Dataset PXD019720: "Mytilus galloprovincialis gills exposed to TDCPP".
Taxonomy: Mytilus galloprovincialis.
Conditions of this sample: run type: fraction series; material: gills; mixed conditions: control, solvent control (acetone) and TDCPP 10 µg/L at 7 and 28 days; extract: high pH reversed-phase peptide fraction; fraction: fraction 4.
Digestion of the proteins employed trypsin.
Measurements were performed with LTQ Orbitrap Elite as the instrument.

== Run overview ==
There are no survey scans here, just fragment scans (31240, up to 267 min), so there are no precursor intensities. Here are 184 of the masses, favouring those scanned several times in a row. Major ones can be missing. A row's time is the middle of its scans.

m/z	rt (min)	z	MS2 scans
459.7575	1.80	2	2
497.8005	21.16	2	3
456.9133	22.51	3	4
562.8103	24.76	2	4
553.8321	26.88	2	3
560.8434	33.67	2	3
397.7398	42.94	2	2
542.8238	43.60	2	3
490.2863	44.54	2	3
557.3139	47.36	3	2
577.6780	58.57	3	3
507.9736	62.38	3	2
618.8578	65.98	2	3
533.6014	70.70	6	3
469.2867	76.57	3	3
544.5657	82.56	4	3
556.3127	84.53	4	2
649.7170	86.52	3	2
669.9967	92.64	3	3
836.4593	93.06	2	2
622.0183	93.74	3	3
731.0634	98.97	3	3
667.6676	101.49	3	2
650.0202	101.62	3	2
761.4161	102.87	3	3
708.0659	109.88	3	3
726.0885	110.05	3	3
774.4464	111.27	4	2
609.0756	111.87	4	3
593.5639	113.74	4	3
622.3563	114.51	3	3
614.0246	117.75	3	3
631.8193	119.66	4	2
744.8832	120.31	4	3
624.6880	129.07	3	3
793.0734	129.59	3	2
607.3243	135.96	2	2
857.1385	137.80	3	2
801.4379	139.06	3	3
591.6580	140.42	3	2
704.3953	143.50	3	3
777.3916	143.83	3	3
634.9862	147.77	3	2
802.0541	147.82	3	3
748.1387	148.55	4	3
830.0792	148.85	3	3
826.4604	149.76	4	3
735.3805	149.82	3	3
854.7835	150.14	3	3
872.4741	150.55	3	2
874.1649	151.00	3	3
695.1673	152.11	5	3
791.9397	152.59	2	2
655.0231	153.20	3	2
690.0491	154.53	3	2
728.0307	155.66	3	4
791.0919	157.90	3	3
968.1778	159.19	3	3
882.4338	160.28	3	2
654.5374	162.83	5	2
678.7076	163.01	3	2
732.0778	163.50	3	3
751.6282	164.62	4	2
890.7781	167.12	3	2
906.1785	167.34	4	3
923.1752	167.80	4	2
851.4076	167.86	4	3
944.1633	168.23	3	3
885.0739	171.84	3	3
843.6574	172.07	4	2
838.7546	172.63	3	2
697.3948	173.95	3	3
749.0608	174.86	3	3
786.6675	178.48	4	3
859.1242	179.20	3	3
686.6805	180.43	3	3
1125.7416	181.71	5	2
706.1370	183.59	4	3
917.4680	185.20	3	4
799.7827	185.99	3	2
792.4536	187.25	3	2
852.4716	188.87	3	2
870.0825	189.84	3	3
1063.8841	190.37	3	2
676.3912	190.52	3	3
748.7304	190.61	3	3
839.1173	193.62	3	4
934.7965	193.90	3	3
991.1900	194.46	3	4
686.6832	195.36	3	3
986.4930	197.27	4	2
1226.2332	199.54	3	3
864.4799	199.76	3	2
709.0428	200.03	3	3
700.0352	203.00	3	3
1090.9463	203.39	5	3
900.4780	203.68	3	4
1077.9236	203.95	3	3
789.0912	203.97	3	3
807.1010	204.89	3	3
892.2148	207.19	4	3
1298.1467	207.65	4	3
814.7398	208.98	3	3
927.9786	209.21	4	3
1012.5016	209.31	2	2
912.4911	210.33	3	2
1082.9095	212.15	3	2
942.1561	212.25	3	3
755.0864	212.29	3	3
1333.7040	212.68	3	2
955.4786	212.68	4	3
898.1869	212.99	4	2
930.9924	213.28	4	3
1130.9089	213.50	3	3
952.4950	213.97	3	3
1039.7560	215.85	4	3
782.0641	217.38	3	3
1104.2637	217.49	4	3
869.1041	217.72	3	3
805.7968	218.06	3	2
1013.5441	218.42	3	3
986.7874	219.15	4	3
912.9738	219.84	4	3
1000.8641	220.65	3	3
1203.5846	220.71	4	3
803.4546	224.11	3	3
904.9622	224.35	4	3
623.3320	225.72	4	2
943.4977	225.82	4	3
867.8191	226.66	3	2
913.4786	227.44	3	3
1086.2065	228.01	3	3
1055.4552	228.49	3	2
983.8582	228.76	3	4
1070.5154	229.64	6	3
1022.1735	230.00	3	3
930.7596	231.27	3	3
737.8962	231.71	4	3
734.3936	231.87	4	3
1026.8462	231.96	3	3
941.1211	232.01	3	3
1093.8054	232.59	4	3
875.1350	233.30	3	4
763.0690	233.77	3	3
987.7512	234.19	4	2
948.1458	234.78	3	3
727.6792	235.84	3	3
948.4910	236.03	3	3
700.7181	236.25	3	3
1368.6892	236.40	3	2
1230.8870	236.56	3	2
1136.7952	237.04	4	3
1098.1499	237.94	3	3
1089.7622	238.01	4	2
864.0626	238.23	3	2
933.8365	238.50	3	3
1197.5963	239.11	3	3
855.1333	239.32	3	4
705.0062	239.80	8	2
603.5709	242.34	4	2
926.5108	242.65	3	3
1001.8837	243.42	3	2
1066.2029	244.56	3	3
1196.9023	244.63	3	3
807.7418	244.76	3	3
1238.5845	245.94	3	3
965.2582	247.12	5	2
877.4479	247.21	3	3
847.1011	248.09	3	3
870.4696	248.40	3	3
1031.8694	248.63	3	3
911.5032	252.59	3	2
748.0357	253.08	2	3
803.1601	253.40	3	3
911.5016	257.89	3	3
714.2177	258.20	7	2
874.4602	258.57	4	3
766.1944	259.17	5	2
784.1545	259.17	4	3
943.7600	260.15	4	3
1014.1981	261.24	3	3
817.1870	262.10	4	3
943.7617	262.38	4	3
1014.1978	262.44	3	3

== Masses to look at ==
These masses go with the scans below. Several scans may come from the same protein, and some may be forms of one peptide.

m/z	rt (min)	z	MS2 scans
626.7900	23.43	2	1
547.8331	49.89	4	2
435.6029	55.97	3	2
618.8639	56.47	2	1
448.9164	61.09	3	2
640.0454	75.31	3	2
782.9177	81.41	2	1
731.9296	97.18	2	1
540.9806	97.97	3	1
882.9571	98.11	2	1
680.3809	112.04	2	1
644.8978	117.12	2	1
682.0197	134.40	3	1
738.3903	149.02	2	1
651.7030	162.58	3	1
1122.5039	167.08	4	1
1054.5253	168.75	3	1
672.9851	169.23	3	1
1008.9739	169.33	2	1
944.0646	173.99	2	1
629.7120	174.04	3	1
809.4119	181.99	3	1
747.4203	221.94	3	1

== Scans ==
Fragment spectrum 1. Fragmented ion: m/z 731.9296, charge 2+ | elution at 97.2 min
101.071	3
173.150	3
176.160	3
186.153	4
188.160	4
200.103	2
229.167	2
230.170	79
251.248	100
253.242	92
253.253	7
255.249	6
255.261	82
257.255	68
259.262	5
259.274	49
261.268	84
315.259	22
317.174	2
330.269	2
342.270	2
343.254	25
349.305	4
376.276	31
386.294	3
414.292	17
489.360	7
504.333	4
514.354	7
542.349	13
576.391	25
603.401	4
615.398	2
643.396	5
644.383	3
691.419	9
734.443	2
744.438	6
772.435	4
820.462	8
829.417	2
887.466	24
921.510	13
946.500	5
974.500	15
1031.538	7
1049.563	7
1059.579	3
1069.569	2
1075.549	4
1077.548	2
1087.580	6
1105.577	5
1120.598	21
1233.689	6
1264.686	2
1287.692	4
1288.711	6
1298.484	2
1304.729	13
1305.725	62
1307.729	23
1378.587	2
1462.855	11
Ions assigned: [(376.276, "y1"), (489.360, "y2"), (576.391, "y3"), (691.419, "y4"), (820.462, "y5"), (921.510, "y6"), (1049.563, "y7"), (1120.598, "y8"), (343.254, "b1"), (414.292, "b2"), (542.349, "b3"), (643.396, "b4"), (772.435, "b5"), (887.466, "b6"), (974.500, "b7"), (1087.580, "b8"), (1069.569, "b8-H2O"), (315.259, "a1"), (386.294, "a2"), (514.354, "a3"), (615.398, "a4"), (946.500, "a7"), (1462.855, "precursor"), (101.071, "immonium Q"), (230.170, "cleaved tag")]
Leading candidate: [TMT6plex]-LAQTEDSLK[TMT6plex], 0.99

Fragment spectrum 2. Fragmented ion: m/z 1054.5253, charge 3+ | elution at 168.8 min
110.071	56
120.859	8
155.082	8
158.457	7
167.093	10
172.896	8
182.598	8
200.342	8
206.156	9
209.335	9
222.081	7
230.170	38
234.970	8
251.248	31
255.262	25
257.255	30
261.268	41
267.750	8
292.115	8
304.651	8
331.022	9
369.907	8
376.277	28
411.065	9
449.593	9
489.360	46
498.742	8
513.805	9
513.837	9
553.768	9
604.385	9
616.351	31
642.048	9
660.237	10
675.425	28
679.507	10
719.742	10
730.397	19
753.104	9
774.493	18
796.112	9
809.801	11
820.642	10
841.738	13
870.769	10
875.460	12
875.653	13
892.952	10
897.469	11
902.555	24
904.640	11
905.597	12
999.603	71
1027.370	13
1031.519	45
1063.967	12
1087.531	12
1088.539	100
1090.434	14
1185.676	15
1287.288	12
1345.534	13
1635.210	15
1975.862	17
Ions assigned: [(376.277, "y1"), (489.360, "y2"), (604.385, "y3"), (675.425, "y4"), (774.493, "y5"), (902.555, "y7"), (999.603, "y8"), (1185.676, "y9"), (616.351, "b4"), (730.397, "b5"), (1031.519, "b8"), (1088.539, "b9"), (155.082, "internal PG"), (110.071, "immonium H"), (230.170, "cleaved tag")]
Leading candidate: [TMT6plex]-VATDNETAGHYMNDLDWPGAVADIK[TMT6plex], 0.99

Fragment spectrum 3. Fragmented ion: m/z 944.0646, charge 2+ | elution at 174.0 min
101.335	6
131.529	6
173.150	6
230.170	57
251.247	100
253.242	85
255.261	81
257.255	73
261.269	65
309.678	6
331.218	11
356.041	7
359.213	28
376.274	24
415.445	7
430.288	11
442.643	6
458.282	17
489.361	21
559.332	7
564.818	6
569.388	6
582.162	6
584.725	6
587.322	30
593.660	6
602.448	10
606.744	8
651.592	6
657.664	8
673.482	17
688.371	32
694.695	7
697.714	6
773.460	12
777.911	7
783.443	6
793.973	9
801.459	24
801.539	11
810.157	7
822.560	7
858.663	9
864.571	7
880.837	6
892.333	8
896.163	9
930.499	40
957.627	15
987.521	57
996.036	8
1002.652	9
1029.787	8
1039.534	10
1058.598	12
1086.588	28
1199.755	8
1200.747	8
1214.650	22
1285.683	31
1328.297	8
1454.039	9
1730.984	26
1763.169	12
Ions assigned: [(376.274, "y1"), (489.361, "y2"), (602.448, "y3"), (673.482, "y4"), (801.539, "y5"), (957.627, "y7"), (1199.755, "y9"), (359.213, "b1"), (458.282, "b2"), (587.322, "b3"), (688.371, "b4"), (801.459, "b5"), (930.499, "b6"), (987.521, "b7"), (1086.588, "b8"), (1214.650, "b9"), (1285.683, "b10"), (783.443, "b5-H2O"), (331.218, "a1"), (430.288, "a2"), (559.332, "a3"), (773.460, "a5"), (1058.598, "a8"), (230.170, "cleaved tag")]
Leading candidate: [TMT6plex]-EVETIEGVQALLK[TMT6plex], 0.99

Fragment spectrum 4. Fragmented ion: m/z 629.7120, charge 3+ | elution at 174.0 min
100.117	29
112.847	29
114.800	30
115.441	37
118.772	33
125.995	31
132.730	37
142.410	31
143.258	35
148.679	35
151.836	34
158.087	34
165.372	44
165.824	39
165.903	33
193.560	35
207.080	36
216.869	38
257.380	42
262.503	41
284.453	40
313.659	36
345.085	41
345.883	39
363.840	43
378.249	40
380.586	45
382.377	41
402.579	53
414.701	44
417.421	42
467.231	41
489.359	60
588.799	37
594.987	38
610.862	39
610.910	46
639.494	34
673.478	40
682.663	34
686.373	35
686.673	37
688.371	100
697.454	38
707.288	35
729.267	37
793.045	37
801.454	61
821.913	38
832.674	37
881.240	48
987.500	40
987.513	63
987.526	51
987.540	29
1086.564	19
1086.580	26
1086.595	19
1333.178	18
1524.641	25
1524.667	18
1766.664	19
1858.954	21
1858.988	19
Same neutral mass as scan 3, in a different charge state and at about the same time. Shared peaks include that scan's b4, b5, b7, b8, y2 and y4.
Ions assigned: [(489.359, "y2"), (673.478, "y4"), (688.371, "b4"), (801.454, "b5"), (987.513, "b7"), (1086.595, "b8")]
Leading candidate: [TMT6plex]-EVETIEGVQALLK[TMT6plex], 0.90

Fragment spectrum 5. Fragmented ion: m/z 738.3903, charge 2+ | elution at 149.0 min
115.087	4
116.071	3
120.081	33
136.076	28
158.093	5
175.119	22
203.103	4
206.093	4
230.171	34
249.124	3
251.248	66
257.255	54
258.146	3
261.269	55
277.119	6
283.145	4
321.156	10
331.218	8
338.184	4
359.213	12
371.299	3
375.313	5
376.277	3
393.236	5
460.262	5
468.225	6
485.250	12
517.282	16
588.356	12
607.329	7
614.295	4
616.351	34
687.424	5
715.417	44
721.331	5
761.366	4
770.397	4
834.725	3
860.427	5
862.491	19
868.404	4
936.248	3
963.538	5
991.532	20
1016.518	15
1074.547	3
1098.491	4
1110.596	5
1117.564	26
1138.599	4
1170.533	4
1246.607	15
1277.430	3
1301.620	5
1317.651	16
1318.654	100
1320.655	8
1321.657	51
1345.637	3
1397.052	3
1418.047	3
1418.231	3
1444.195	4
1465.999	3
Ions assigned: [(175.119, "y1"), (338.184, "y2"), (485.250, "y3"), (614.295, "y4"), (761.366, "y5"), (860.427, "y6"), (1016.518, "y8"), (1117.564, "y9"), (359.213, "b1"), (460.262, "b2"), (517.282, "b3"), (616.351, "b4"), (715.417, "b5"), (862.491, "b6"), (991.532, "b7"), (1138.599, "b8"), (158.093, "y1-NH3"), (321.156, "y2-NH3"), (468.225, "y3-NH3"), (331.218, "a1"), (588.356, "a4"), (687.424, "a5"), (963.538, "a7"), (258.146, "internal TGV"), (120.081, "immonium F"), (136.076, "immonium Y"), (230.171, "cleaved tag")]
Leading candidate: [TMT6plex]-ETGVVFEFYR, 0.99

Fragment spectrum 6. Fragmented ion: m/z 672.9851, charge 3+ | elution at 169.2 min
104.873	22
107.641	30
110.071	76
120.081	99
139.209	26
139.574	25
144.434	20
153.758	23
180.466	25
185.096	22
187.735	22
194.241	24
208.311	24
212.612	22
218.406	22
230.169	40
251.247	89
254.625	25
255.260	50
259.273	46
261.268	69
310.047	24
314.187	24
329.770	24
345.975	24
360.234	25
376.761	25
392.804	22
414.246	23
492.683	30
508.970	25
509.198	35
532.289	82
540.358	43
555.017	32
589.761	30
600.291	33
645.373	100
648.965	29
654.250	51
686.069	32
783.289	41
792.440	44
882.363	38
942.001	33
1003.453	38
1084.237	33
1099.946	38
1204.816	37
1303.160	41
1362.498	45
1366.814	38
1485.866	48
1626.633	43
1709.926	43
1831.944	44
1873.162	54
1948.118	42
Ions assigned: [(654.250, "y5"), (783.289, "y6"), (882.363, "y7"), (532.289, "b3"), (645.373, "b4"), (792.440, "b5"), (120.081, "immonium F"), (230.169, "cleaved tag")]
Leading candidate: [TMT6plex]-SNTLFIDDVEC[Carbamidomethyl]MGMR, 0.90

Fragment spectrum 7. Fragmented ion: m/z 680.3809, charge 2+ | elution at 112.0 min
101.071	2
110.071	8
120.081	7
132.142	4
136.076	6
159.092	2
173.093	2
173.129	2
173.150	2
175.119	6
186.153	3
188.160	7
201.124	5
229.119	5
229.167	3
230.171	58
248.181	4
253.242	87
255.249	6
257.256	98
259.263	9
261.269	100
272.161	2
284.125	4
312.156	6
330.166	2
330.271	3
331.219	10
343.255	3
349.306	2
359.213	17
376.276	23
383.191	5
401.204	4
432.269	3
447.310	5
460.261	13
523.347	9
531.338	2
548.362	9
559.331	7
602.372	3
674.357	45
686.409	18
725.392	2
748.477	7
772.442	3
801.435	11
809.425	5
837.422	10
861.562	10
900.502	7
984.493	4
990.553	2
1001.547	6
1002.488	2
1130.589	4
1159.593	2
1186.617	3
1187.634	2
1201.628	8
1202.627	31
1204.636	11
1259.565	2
Ions assigned: [(376.276, "y1"), (523.347, "y2"), (686.409, "y3"), (801.435, "y4"), (900.502, "y5"), (1001.547, "y6"), (359.213, "b1"), (460.261, "b2"), (559.331, "b3"), (674.357, "b4"), (837.422, "b5"), (984.493, "b6"), (331.219, "a1"), (432.269, "a2"), (531.338, "a3"), (809.425, "a5"), (120.081, "immonium F"), (136.076, "immonium Y"), (230.171, "cleaved tag")]
Leading candidate: [TMT6plex]-ETVDYFK[TMT6plex], 0.99

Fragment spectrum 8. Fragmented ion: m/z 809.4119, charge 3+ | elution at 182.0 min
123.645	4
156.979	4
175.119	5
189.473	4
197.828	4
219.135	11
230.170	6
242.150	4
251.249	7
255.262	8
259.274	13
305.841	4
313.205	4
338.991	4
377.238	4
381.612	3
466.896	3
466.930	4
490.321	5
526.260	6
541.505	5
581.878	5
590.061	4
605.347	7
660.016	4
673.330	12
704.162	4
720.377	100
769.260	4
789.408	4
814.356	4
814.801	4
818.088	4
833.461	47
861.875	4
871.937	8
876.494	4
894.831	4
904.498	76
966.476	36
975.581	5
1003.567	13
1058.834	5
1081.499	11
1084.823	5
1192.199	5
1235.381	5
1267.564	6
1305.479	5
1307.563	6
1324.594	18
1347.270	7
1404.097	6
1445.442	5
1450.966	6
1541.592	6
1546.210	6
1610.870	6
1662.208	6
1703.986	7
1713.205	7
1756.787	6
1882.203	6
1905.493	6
Ions assigned: [(175.119, "y1"), (526.260, "y4"), (673.330, "y5"), (966.476, "y8"), (1081.499, "y9"), (1267.564, "y11"), (1324.594, "y12"), (377.238, "b1"), (490.321, "b2"), (605.347, "b3"), (720.377, "b4"), (833.461, "b5"), (904.498, "b6"), (1003.567, "b7"), (1307.563, "y12-NH3"), (230.170, "cleaved tag")]
Leading candidate: [TMT6plex]-FLDDIAVVGGEN[Deamidated]GVHFTYSR, 0.99

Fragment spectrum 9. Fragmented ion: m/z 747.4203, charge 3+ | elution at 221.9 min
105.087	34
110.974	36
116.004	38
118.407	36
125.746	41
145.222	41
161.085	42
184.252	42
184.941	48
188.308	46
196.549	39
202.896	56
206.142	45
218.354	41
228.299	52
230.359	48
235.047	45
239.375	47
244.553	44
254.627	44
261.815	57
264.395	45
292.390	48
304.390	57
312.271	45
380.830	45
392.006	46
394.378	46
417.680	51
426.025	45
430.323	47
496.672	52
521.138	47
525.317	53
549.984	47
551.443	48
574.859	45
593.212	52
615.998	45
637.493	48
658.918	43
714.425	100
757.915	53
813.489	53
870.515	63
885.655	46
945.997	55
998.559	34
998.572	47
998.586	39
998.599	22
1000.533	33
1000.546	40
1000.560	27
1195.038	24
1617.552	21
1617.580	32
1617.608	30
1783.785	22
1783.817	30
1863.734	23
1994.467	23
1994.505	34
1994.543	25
Ions assigned: [(1000.560, "y9"), (714.425, "b4"), (813.489, "b5"), (870.515, "b6"), (998.572, "b7")]
Leading candidate: [TMT6plex]-LIEEVGQIENSVLNLQGR, 0.90

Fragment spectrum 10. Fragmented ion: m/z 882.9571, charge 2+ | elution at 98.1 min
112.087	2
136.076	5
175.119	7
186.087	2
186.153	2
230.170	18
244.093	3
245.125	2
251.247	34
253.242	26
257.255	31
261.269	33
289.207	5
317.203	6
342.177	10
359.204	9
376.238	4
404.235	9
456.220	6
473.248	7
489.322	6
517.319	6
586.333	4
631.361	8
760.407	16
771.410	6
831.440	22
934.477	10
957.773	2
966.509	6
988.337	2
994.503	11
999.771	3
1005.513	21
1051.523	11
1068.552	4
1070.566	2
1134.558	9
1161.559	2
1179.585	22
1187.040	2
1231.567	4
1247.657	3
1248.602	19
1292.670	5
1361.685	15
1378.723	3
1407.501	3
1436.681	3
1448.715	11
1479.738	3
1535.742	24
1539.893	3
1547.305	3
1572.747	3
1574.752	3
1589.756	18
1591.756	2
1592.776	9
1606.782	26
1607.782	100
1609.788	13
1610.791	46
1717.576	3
Ions assigned: [(175.119, "y1"), (359.204, "y3"), (473.248, "y4"), (586.333, "y5"), (771.410, "y7"), (934.477, "y8"), (1005.513, "y9"), (1134.558, "y10"), (1248.602, "y11"), (1361.685, "y12"), (1448.715, "y13"), (317.203, "b1"), (404.235, "b2"), (517.319, "b3"), (631.361, "b4"), (760.407, "b5"), (831.440, "b6"), (994.503, "b7"), (1051.523, "b8"), (1179.585, "b9"), (1292.670, "b10"), (245.125, "y2-NH3"), (342.177, "y3-NH3"), (456.220, "y4-NH3"), (1231.567, "y11-NH3"), (289.207, "a1"), (376.238, "a2"), (489.322, "a3"), (966.509, "a7"), (112.087, "immonium R-NH3"), (136.076, "immonium Y"), (230.170, "cleaved tag")]
Leading candidate: [TMT6plex]-SSLNEAYGQINPSR, 0.99

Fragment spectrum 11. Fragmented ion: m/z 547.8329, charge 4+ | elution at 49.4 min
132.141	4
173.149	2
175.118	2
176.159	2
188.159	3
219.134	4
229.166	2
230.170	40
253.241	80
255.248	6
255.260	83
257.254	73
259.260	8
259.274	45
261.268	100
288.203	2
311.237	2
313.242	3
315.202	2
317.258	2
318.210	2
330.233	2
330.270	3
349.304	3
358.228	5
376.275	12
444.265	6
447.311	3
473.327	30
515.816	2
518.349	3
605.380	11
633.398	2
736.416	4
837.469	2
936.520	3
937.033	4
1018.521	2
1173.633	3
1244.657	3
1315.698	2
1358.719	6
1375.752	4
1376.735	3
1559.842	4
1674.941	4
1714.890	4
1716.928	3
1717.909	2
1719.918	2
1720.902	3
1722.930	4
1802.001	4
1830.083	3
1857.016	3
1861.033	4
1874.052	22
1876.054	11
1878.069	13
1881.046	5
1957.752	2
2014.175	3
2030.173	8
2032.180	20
Ions assigned: [(376.275, "y1"), (473.327, "y2"), (358.228, "b1"), (1358.719, "b8"), (330.233, "a1"), (230.170, "cleaved tag")]
Leading candidate: [TMT6plex]-QK[TMT6plex]AEEEANK[TMT6plex]PK[TMT6plex], 0.90

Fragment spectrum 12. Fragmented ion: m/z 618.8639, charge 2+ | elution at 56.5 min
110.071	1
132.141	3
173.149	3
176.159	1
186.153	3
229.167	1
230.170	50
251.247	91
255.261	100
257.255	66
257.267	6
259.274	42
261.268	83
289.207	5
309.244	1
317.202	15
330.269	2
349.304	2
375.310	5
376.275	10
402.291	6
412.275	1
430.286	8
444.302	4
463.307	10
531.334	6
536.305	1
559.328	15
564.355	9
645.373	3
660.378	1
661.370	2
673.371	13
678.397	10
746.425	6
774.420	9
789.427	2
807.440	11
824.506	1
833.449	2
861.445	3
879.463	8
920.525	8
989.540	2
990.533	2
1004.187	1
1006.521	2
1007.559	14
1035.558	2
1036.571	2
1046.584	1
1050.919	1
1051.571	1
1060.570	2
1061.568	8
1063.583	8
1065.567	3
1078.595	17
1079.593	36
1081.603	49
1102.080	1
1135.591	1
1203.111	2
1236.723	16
Ions assigned: [(376.275, "y1"), (463.307, "y2"), (564.355, "y3"), (678.397, "y4"), (807.440, "y5"), (920.525, "y6"), (317.202, "b1"), (430.286, "b2"), (559.328, "b3"), (673.371, "b4"), (774.420, "b5"), (861.445, "b6"), (661.370, "y4-NH3"), (789.427, "y5-H2O"), (412.275, "b2-H2O"), (289.207, "a1"), (402.291, "a2"), (531.334, "a3"), (645.373, "a4"), (746.425, "a5"), (1236.723, "precursor"), (230.170, "cleaved tag")]
Leading candidate: [TMT6plex]-SLENTSK[TMT6plex], 0.99

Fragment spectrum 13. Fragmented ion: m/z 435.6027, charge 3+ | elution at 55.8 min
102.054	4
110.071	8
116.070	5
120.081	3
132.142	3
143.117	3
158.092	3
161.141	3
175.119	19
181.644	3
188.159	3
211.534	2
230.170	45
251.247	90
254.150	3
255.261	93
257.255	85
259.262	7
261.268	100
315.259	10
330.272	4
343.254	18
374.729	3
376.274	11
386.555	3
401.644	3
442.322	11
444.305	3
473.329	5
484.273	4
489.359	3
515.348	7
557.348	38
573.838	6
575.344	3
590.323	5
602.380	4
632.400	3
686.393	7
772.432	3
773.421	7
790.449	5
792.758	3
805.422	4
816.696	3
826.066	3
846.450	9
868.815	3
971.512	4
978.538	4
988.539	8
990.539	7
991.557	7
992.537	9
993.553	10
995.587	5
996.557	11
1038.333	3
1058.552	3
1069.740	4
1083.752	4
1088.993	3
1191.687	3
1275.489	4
Ions assigned: [(175.119, "y1"), (374.729, "y4++"), (343.254, "b1"), (442.322, "b2"), (557.348, "b3"), (686.393, "b4"), (773.421, "b5"), (158.092, "y1-NH3"), (515.348, "y2-NH3"), (602.380, "y3-NH3"), (846.450, "y5-NH3"), (315.259, "a1"), (102.054, "immonium E"), (230.170, "cleaved tag")]
Leading candidate: [TMT6plex]-LVDESK[TMT6plex]R, 0.85

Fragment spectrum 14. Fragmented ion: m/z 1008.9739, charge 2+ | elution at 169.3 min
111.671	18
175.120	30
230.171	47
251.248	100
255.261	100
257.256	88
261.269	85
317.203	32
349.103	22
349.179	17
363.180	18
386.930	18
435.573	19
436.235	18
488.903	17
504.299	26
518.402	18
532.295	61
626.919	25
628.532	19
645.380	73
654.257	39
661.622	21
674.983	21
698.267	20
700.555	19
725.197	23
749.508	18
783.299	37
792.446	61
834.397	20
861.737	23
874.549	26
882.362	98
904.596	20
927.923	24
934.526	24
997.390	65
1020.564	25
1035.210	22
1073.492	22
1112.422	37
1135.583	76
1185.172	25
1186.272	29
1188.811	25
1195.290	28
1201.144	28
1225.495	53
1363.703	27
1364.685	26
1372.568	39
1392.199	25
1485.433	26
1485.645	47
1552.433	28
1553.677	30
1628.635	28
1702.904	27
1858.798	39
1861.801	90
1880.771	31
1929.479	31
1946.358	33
Same neutral mass as scan 6, at another charge and at about the same time. Shared peaks include scan 6's b3, b4, b5, y5, y6 and y7.
Ions assigned: [(175.120, "y1"), (363.180, "y3"), (654.257, "y5"), (783.299, "y6"), (882.362, "y7"), (997.390, "y8"), (1112.422, "y9"), (1225.495, "y10"), (1372.568, "y11"), (1485.645, "y12"), (317.203, "b1"), (532.295, "b3"), (645.380, "b4"), (792.446, "b5"), (1020.564, "b7"), (1135.583, "b8"), (1363.703, "b10"), (504.299, "a3"), (349.103, "internal C[Carbamidomethyl]MG"), (230.171, "cleaved tag")]
Leading candidate: [TMT6plex]-SNTLFIDDVEC[Carbamidomethyl]MGMR, 0.99

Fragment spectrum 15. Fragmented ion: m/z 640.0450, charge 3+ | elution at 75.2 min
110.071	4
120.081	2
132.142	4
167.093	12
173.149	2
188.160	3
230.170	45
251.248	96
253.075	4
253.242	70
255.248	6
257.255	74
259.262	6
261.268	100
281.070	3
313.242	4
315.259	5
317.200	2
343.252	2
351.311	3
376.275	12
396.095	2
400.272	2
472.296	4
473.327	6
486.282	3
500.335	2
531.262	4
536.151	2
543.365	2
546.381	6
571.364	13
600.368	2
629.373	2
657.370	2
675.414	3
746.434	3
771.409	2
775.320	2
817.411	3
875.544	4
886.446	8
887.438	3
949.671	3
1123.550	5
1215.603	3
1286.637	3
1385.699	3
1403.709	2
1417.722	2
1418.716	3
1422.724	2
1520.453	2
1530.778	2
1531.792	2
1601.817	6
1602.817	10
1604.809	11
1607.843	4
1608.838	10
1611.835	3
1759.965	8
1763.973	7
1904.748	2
Ions assigned: [(376.275, "y1"), (546.381, "y3"), (675.414, "y4"), (343.252, "b1"), (400.272, "b2"), (657.370, "b4"), (771.409, "b5"), (886.446, "b6"), (315.259, "a1"), (500.335, "a3"), (629.373, "a4"), (230.170, "cleaved tag")]
Leading candidate: [TMT6plex]-LGQENDK[TMT6plex]EAVK[TMT6plex], 0.90

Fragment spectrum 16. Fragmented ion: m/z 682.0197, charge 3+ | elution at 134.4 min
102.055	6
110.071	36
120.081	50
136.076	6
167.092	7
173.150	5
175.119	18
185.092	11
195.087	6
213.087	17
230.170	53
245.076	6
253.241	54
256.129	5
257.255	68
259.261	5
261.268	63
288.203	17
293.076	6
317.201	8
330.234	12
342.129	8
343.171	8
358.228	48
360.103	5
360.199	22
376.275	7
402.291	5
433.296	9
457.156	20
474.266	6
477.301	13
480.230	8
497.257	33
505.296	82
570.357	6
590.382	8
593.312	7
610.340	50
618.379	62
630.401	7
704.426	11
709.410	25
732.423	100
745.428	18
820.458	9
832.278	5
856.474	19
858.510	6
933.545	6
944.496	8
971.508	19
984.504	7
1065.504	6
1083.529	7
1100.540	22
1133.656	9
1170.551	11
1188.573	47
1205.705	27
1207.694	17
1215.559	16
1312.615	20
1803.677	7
Ions assigned: [(175.119, "y1"), (360.199, "y3"), (497.257, "y4"), (610.340, "y5"), (709.410, "y6"), (856.474, "y7"), (971.508, "y8"), (1100.540, "y9"), (1215.559, "y10"), (1312.615, "y11"), (358.228, "b1"), (505.296, "b2"), (618.379, "b3"), (732.423, "b4"), (944.496, "b6"), (1188.573, "b8"), (343.171, "y3-NH3"), (480.230, "y4-NH3"), (593.312, "y5-NH3"), (1083.529, "y9-NH3"), (1170.551, "b8-H2O"), (330.234, "a1"), (477.301, "a2"), (590.382, "a3"), (704.426, "a4"), (167.092, "internal HG-CO"), (185.092, "internal PD-CO"), (195.087, "internal HG"), (213.087, "internal PD"), (245.076, "internal DE"), (342.129, "internal PDE"), (360.103, "internal DED"), (457.156, "internal PDED"), (102.055, "immonium E"), (110.071, "immonium H"), (120.081, "immonium F"), (230.170, "cleaved tag")]
Leading candidate: [TMT6plex]-QFLNPDEDFVLHGQR, 0.99

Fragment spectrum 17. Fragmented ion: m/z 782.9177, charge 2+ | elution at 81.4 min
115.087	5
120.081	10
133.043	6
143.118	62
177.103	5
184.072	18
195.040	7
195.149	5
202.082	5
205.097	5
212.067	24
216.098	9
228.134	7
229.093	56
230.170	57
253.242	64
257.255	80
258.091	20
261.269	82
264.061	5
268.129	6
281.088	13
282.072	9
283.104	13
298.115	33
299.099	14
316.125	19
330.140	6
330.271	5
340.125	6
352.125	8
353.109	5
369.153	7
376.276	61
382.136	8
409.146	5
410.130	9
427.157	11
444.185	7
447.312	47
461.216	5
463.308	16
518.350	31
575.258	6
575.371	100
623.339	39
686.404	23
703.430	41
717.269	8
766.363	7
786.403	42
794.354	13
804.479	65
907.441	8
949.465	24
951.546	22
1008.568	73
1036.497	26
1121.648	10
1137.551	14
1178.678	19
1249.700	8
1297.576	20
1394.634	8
Ions assigned: [(376.276, "y1"), (447.312, "y2"), (518.350, "y3"), (575.371, "y4"), (703.430, "y5"), (804.479, "y6"), (951.546, "y7"), (1008.568, "y8"), (1121.648, "y9"), (1178.678, "y10"), (1249.700, "y11"), (229.093, "b2"), (316.125, "b3"), (444.185, "b5"), (686.404, "y5-NH3"), (212.067, "b2-NH3"), (298.115, "b3-H2O"), (299.099, "b3-NH3"), (369.153, "b4-H2O"), (427.157, "b5-NH3"), (177.103, "internal GF-CO"), (184.072, "internal NS-H2O"), (202.082, "internal NS"), (205.097, "internal GF"), (216.098, "internal SAG"), (228.134, "internal GLG"), (330.140, "internal NSAG"), (120.081, "immonium F"), (230.170, "cleaved tag")]
Leading candidate: NNSAGLGFTQGAAK[TMT6plex], 0.99

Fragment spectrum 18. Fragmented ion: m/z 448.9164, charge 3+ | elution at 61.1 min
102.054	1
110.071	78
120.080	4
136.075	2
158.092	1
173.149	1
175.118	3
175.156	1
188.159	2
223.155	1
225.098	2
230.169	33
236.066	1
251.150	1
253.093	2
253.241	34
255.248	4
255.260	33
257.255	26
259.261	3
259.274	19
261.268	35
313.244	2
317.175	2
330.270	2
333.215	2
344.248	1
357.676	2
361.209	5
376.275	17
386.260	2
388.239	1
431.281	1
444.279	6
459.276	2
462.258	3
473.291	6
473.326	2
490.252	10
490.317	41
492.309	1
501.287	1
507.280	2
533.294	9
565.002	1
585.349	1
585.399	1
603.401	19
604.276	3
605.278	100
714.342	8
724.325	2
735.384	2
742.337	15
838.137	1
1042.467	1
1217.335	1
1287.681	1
Ions assigned: [(376.275, "y1"), (490.317, "y2"), (603.401, "y3"), (361.209, "b1"), (490.252, "b2"), (605.278, "b3"), (742.337, "b4"), (473.291, "y2-NH3"), (724.325, "b4-H2O"), (333.215, "a1"), (462.258, "a2"), (714.342, "a4"), (223.155, "internal HL-CO"), (225.098, "internal DH-CO"), (251.150, "internal HL"), (253.093, "internal DH"), (102.054, "immonium E"), (110.071, "immonium H"), (230.169, "cleaved tag")]
Leading candidate: [TMT6plex]-MEDHLNK[TMT6plex], 0.99

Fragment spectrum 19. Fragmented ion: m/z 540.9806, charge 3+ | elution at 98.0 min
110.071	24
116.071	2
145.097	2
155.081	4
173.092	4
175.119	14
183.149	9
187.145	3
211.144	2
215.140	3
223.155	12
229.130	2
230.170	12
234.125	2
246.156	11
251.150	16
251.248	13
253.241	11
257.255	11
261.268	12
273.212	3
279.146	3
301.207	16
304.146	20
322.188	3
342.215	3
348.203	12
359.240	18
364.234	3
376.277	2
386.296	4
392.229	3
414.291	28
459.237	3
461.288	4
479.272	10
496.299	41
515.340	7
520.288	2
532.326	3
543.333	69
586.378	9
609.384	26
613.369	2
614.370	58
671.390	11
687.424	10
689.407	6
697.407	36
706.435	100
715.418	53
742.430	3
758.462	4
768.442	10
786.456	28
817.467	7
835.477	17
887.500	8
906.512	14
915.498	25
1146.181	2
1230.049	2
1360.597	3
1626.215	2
Ions assigned: [(175.119, "y1"), (246.156, "y2"), (359.240, "y3"), (496.299, "y4"), (609.384, "y5"), (706.435, "y6"), (835.477, "y7"), (906.512, "y8"), (301.207, "b1"), (414.291, "b2"), (543.333, "b3"), (614.370, "b4"), (715.418, "b5"), (786.456, "b6"), (915.498, "b7"), (229.130, "y2-NH3"), (342.215, "y3-NH3"), (479.272, "y4-NH3"), (689.407, "y6-NH3"), (817.467, "y7-H2O"), (697.407, "b5-H2O"), (768.442, "b6-H2O"), (273.212, "a1"), (386.296, "a2"), (515.340, "a3"), (586.378, "a4"), (687.424, "a5"), (758.462, "a6"), (887.500, "a7"), (145.097, "internal AT-CO"), (155.081, "internal AT-H2O"), (173.092, "internal AT"), (183.149, "internal PL-CO"), (211.144, "internal PL"), (223.155, "internal LH-CO"), (251.150, "internal LH"), (322.188, "internal HIA"), (348.203, "internal PLH"), (364.234, "internal LHI"), (461.288, "internal PLHI"), (532.326, "internal PLHIA"), (110.071, "immonium H"), (230.170, "cleaved tag")]
Leading candidate: [TMT6plex]-ALEATAEPLHIAR, 0.99

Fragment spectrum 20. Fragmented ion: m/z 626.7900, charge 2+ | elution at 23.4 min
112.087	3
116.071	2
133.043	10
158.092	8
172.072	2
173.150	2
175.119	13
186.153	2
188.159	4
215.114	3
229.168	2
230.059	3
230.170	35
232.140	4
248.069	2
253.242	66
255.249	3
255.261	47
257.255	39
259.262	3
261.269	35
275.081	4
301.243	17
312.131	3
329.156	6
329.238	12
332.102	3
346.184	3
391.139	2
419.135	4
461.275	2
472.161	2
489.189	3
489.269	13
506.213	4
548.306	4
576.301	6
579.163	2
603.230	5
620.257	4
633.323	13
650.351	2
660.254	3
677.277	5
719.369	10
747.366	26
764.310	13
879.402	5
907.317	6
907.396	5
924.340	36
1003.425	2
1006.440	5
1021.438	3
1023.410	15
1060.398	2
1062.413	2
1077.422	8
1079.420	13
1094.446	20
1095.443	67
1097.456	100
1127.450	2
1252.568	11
Ions assigned: [(175.119, "y1"), (232.140, "y2"), (346.184, "y3"), (506.213, "y4"), (620.257, "y5"), (677.277, "y6"), (764.310, "y7"), (924.340, "y8"), (329.238, "b1"), (489.269, "b2"), (576.301, "b3"), (633.323, "b4"), (747.366, "b5"), (907.396, "b6"), (1021.438, "b7"), (158.092, "y1-NH3"), (215.114, "y2-NH3"), (329.156, "y3-NH3"), (489.189, "y4-NH3"), (603.230, "y5-NH3"), (660.254, "y6-NH3"), (907.317, "y8-NH3"), (1003.425, "b7-H2O"), (301.243, "a1"), (461.275, "a2"), (548.306, "a3"), (719.369, "a5"), (879.402, "a6"), (1252.568, "precursor"), (332.102, "internal GNC[Carbamidomethyl]"), (419.135, "internal C[Carbamidomethyl]SGN"), (112.087, "immonium R-NH3"), (133.043, "immonium C(cam)"), (230.170, "cleaved tag")]
Leading candidate: [TMT6plex]-VC[Carbamidomethyl]SGNC[Carbamidomethyl]NGR, 0.99

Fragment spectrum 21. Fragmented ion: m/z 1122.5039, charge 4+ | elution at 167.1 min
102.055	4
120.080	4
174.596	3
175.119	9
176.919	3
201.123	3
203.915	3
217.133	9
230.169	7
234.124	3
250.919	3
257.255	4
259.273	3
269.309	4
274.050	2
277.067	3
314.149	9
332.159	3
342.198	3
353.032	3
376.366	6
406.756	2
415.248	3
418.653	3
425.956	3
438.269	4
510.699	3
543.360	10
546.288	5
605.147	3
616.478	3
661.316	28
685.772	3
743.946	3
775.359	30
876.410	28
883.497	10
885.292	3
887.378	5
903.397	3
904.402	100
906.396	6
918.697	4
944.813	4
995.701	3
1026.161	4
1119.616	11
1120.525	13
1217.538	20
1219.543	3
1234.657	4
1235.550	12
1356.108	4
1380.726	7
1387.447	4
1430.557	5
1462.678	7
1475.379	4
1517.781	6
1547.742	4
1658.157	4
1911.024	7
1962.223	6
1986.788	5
Ions assigned: [(175.119, "y1"), (543.360, "y5"), (883.497, "y8"), (415.248, "b3"), (546.288, "b4"), (661.316, "b5"), (775.359, "b6"), (904.402, "b7"), (1235.550, "b10"), (1462.678, "b12"), (1119.616, "y10-NH3"), (1380.726, "y12-NH3"), (1517.781, "y13-NH3"), (1120.525, "y19-NH3++"), (887.378, "b7-NH3"), (1217.538, "b10-H2O"), (876.410, "a7"), (201.123, "internal SI"), (314.149, "internal PFS-H2O"), (332.159, "internal PFS"), (102.055, "immonium E"), (120.080, "immonium F"), (230.169, "cleaved tag")]
Leading candidate: [TMT6plex]-GAGMDNEPFSINFGC[Carbamidomethyl]DC[Carbamidomethyl]ENETC[Carbamidomethyl]AFHFNPRPNEGVVIR, 0.90

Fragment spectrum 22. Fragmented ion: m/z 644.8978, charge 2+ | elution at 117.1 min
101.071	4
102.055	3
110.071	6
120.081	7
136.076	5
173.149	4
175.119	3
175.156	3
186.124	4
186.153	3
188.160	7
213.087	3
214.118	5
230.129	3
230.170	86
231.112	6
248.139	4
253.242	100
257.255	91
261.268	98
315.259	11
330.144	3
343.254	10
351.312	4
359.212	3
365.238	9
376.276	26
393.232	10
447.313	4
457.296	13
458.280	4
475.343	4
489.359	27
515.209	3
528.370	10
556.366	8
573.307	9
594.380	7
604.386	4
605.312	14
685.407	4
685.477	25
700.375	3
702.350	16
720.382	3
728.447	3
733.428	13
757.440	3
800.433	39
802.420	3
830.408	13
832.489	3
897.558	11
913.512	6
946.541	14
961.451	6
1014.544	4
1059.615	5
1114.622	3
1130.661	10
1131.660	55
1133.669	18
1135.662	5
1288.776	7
Ions assigned: [(376.276, "y1"), (489.359, "y2"), (604.386, "y3"), (733.428, "y4"), (832.489, "y5"), (946.541, "y6"), (343.254, "b1"), (457.296, "b2"), (556.366, "b3"), (685.407, "b4"), (800.433, "b5"), (913.512, "b6"), (315.259, "a1"), (528.370, "a3"), (102.055, "immonium E"), (230.170, "cleaved tag")]
Leading candidate: [TMT6plex]-LNVEDIK[TMT6plex], 0.99

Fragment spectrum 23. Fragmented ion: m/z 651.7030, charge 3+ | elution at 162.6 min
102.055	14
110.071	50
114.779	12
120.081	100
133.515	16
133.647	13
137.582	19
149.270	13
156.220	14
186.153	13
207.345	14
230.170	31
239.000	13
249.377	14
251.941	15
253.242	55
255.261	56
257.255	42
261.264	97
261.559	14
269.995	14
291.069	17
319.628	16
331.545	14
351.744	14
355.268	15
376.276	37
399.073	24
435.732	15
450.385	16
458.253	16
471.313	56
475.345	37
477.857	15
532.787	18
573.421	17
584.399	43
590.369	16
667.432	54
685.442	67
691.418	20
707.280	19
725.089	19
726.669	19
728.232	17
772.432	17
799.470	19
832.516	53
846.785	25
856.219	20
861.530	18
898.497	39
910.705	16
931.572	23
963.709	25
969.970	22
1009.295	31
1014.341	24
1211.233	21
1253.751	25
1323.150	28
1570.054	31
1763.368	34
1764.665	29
Ions assigned: [(376.276, "y1"), (475.345, "y2"), (590.369, "y3"), (691.418, "y4"), (471.313, "b3"), (584.399, "b4"), (685.442, "b5"), (832.516, "b6"), (931.572, "b7"), (667.432, "b5-H2O"), (102.055, "immonium E"), (120.081, "immonium F"), (230.170, "cleaved tag")]
Leading candidate: [TMT6plex]-GLAITFVSDETDVK[TMT6plex], 0.99

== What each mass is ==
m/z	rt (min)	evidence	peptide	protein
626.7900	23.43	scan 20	[TMT6plex]-VC[Carbamidomethyl]SGNC[Carbamidomethyl]NGR	Uncharacterized protein (A0A3R5Q1G5)
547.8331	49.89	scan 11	[TMT6plex]-QK[TMT6plex]AEEEANK[TMT6plex]PK[TMT6plex]	60S ribosomal protein L13 (A0A8B6C827)
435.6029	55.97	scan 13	[TMT6plex]-LVDESK[TMT6plex]R	Tektin (A0A8B6GPN2)
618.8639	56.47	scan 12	[TMT6plex]-SLENTSK[TMT6plex]	Uncharacterized protein (A0A8B6GYH4)
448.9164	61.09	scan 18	[TMT6plex]-MEDHLNK[TMT6plex]	Tektin (A0A8B6GPN2)
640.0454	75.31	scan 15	[TMT6plex]-LGQENDK[TMT6plex]EAVK[TMT6plex]	NCK-associated protein 1 (A0A8B6H369)
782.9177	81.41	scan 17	NNSAGLGFTQGAAK[TMT6plex]	Tektin (A0A8B6GPN2)
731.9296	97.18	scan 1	[TMT6plex]-LAQTEDSLK[TMT6plex]	Tektin (A0A8B6GPN2)
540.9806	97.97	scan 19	[TMT6plex]-ALEATAEPLHIAR	Tektin (A0A8B6GPN2)
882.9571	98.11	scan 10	[TMT6plex]-SSLNEAYGQINPSR	Heterogeneous nuclear ribonucleoprotein F/H (A0A8B6DV60)
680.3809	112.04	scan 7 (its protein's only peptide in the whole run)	[TMT6plex]-ETVDYFK[TMT6plex]	DUF19 domain-containing protein (A0A8B6FF04) (rests on one peptide)
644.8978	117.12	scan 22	[TMT6plex]-LNVEDIK[TMT6plex]	Galectin domain-containing protein (A0A8B6H8S0)
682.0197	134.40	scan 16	[TMT6plex]-QFLNPDEDFVLHGQR	Uncharacterized protein (A0A8B6GYH4)
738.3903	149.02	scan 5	[TMT6plex]-ETGVVFEFYR	Dienelactone hydrolase domain-containing protein (A0A8B6H4D2)
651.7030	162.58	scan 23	[TMT6plex]-GLAITFVSDETDVK[TMT6plex]	RNA helicase (A0A8B6HFM6)
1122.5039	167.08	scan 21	[TMT6plex]-GAGMDNEPFSINFGC[Carbamidomethyl]DC[Carbamidomethyl]ENETC[Carbamidomethyl]AFHFNPRPNEGVVIR	Galectin domain-containing protein (A0A8B6H8S0)
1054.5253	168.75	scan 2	[TMT6plex]-VATDNETAGHYMNDLDWPGAVADIK[TMT6plex]	Dienelactone hydrolase domain-containing protein (A0A8B6H4D2)
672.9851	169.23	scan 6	[TMT6plex]-SNTLFIDDVEC[Carbamidomethyl]MGMR	Tektin (A0A8B6GPN2)
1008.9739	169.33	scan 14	[TMT6plex]-SNTLFIDDVEC[Carbamidomethyl]MGMR	Tektin (A0A8B6GPN2)
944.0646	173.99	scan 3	[TMT6plex]-EVETIEGVQALLK[TMT6plex]	Tektin (A0A8B6GPN2)
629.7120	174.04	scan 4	[TMT6plex]-EVETIEGVQALLK[TMT6plex]	Tektin (A0A8B6GPN2)
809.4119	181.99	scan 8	[TMT6plex]-FLDDIAVVGGEN[Deamidated]GVHFTYSR	Heterogeneous nuclear ribonucleoprotein F/H (A0A8B6DV60)
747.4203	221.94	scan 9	[TMT6plex]-LIEEVGQIENSVLNLQGR	Tektin (A0A8B6GPN2)

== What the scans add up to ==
- Scans 1, 3, 4, 6, 9, 13, 14, 17, 18 and 19: 8 peptides of Tektin (MGAL_10B025588, A0A8B6GPN2). These scans cover residues 37-43, 101-113, 139-151, 193-206, 278-284, 337-363 and 380-394 of its 402 residues.
- Scans 2 and 5: 2 peptides of Dienelactone hydrolase domain-containing protein (MGAL_10B081397, A0A8B6H4D2). These scans cover residues 340-364 and 512-521 of its 557 residues.
- Scans 8 and 10: 2 peptides of Heterogeneous nuclear ribonucleoprotein F/H (MGAL_10B079349, A0A8B6DV60). These scans cover residues 42-61 and 198-211 of its 513 residues.
- Scans 12 and 16: 2 peptides of Uncharacterized protein (MGAL_10B043929, A0A8B6GYH4). These scans cover residues 9-23 and 71-77 of its 354 residues.
- Scans 21 and 22: 2 peptides of Galectin domain-containing protein (MGAL_10B059575, A0A8B6H8S0). These scans cover residues 169-205 and 396-402 of its 556 residues.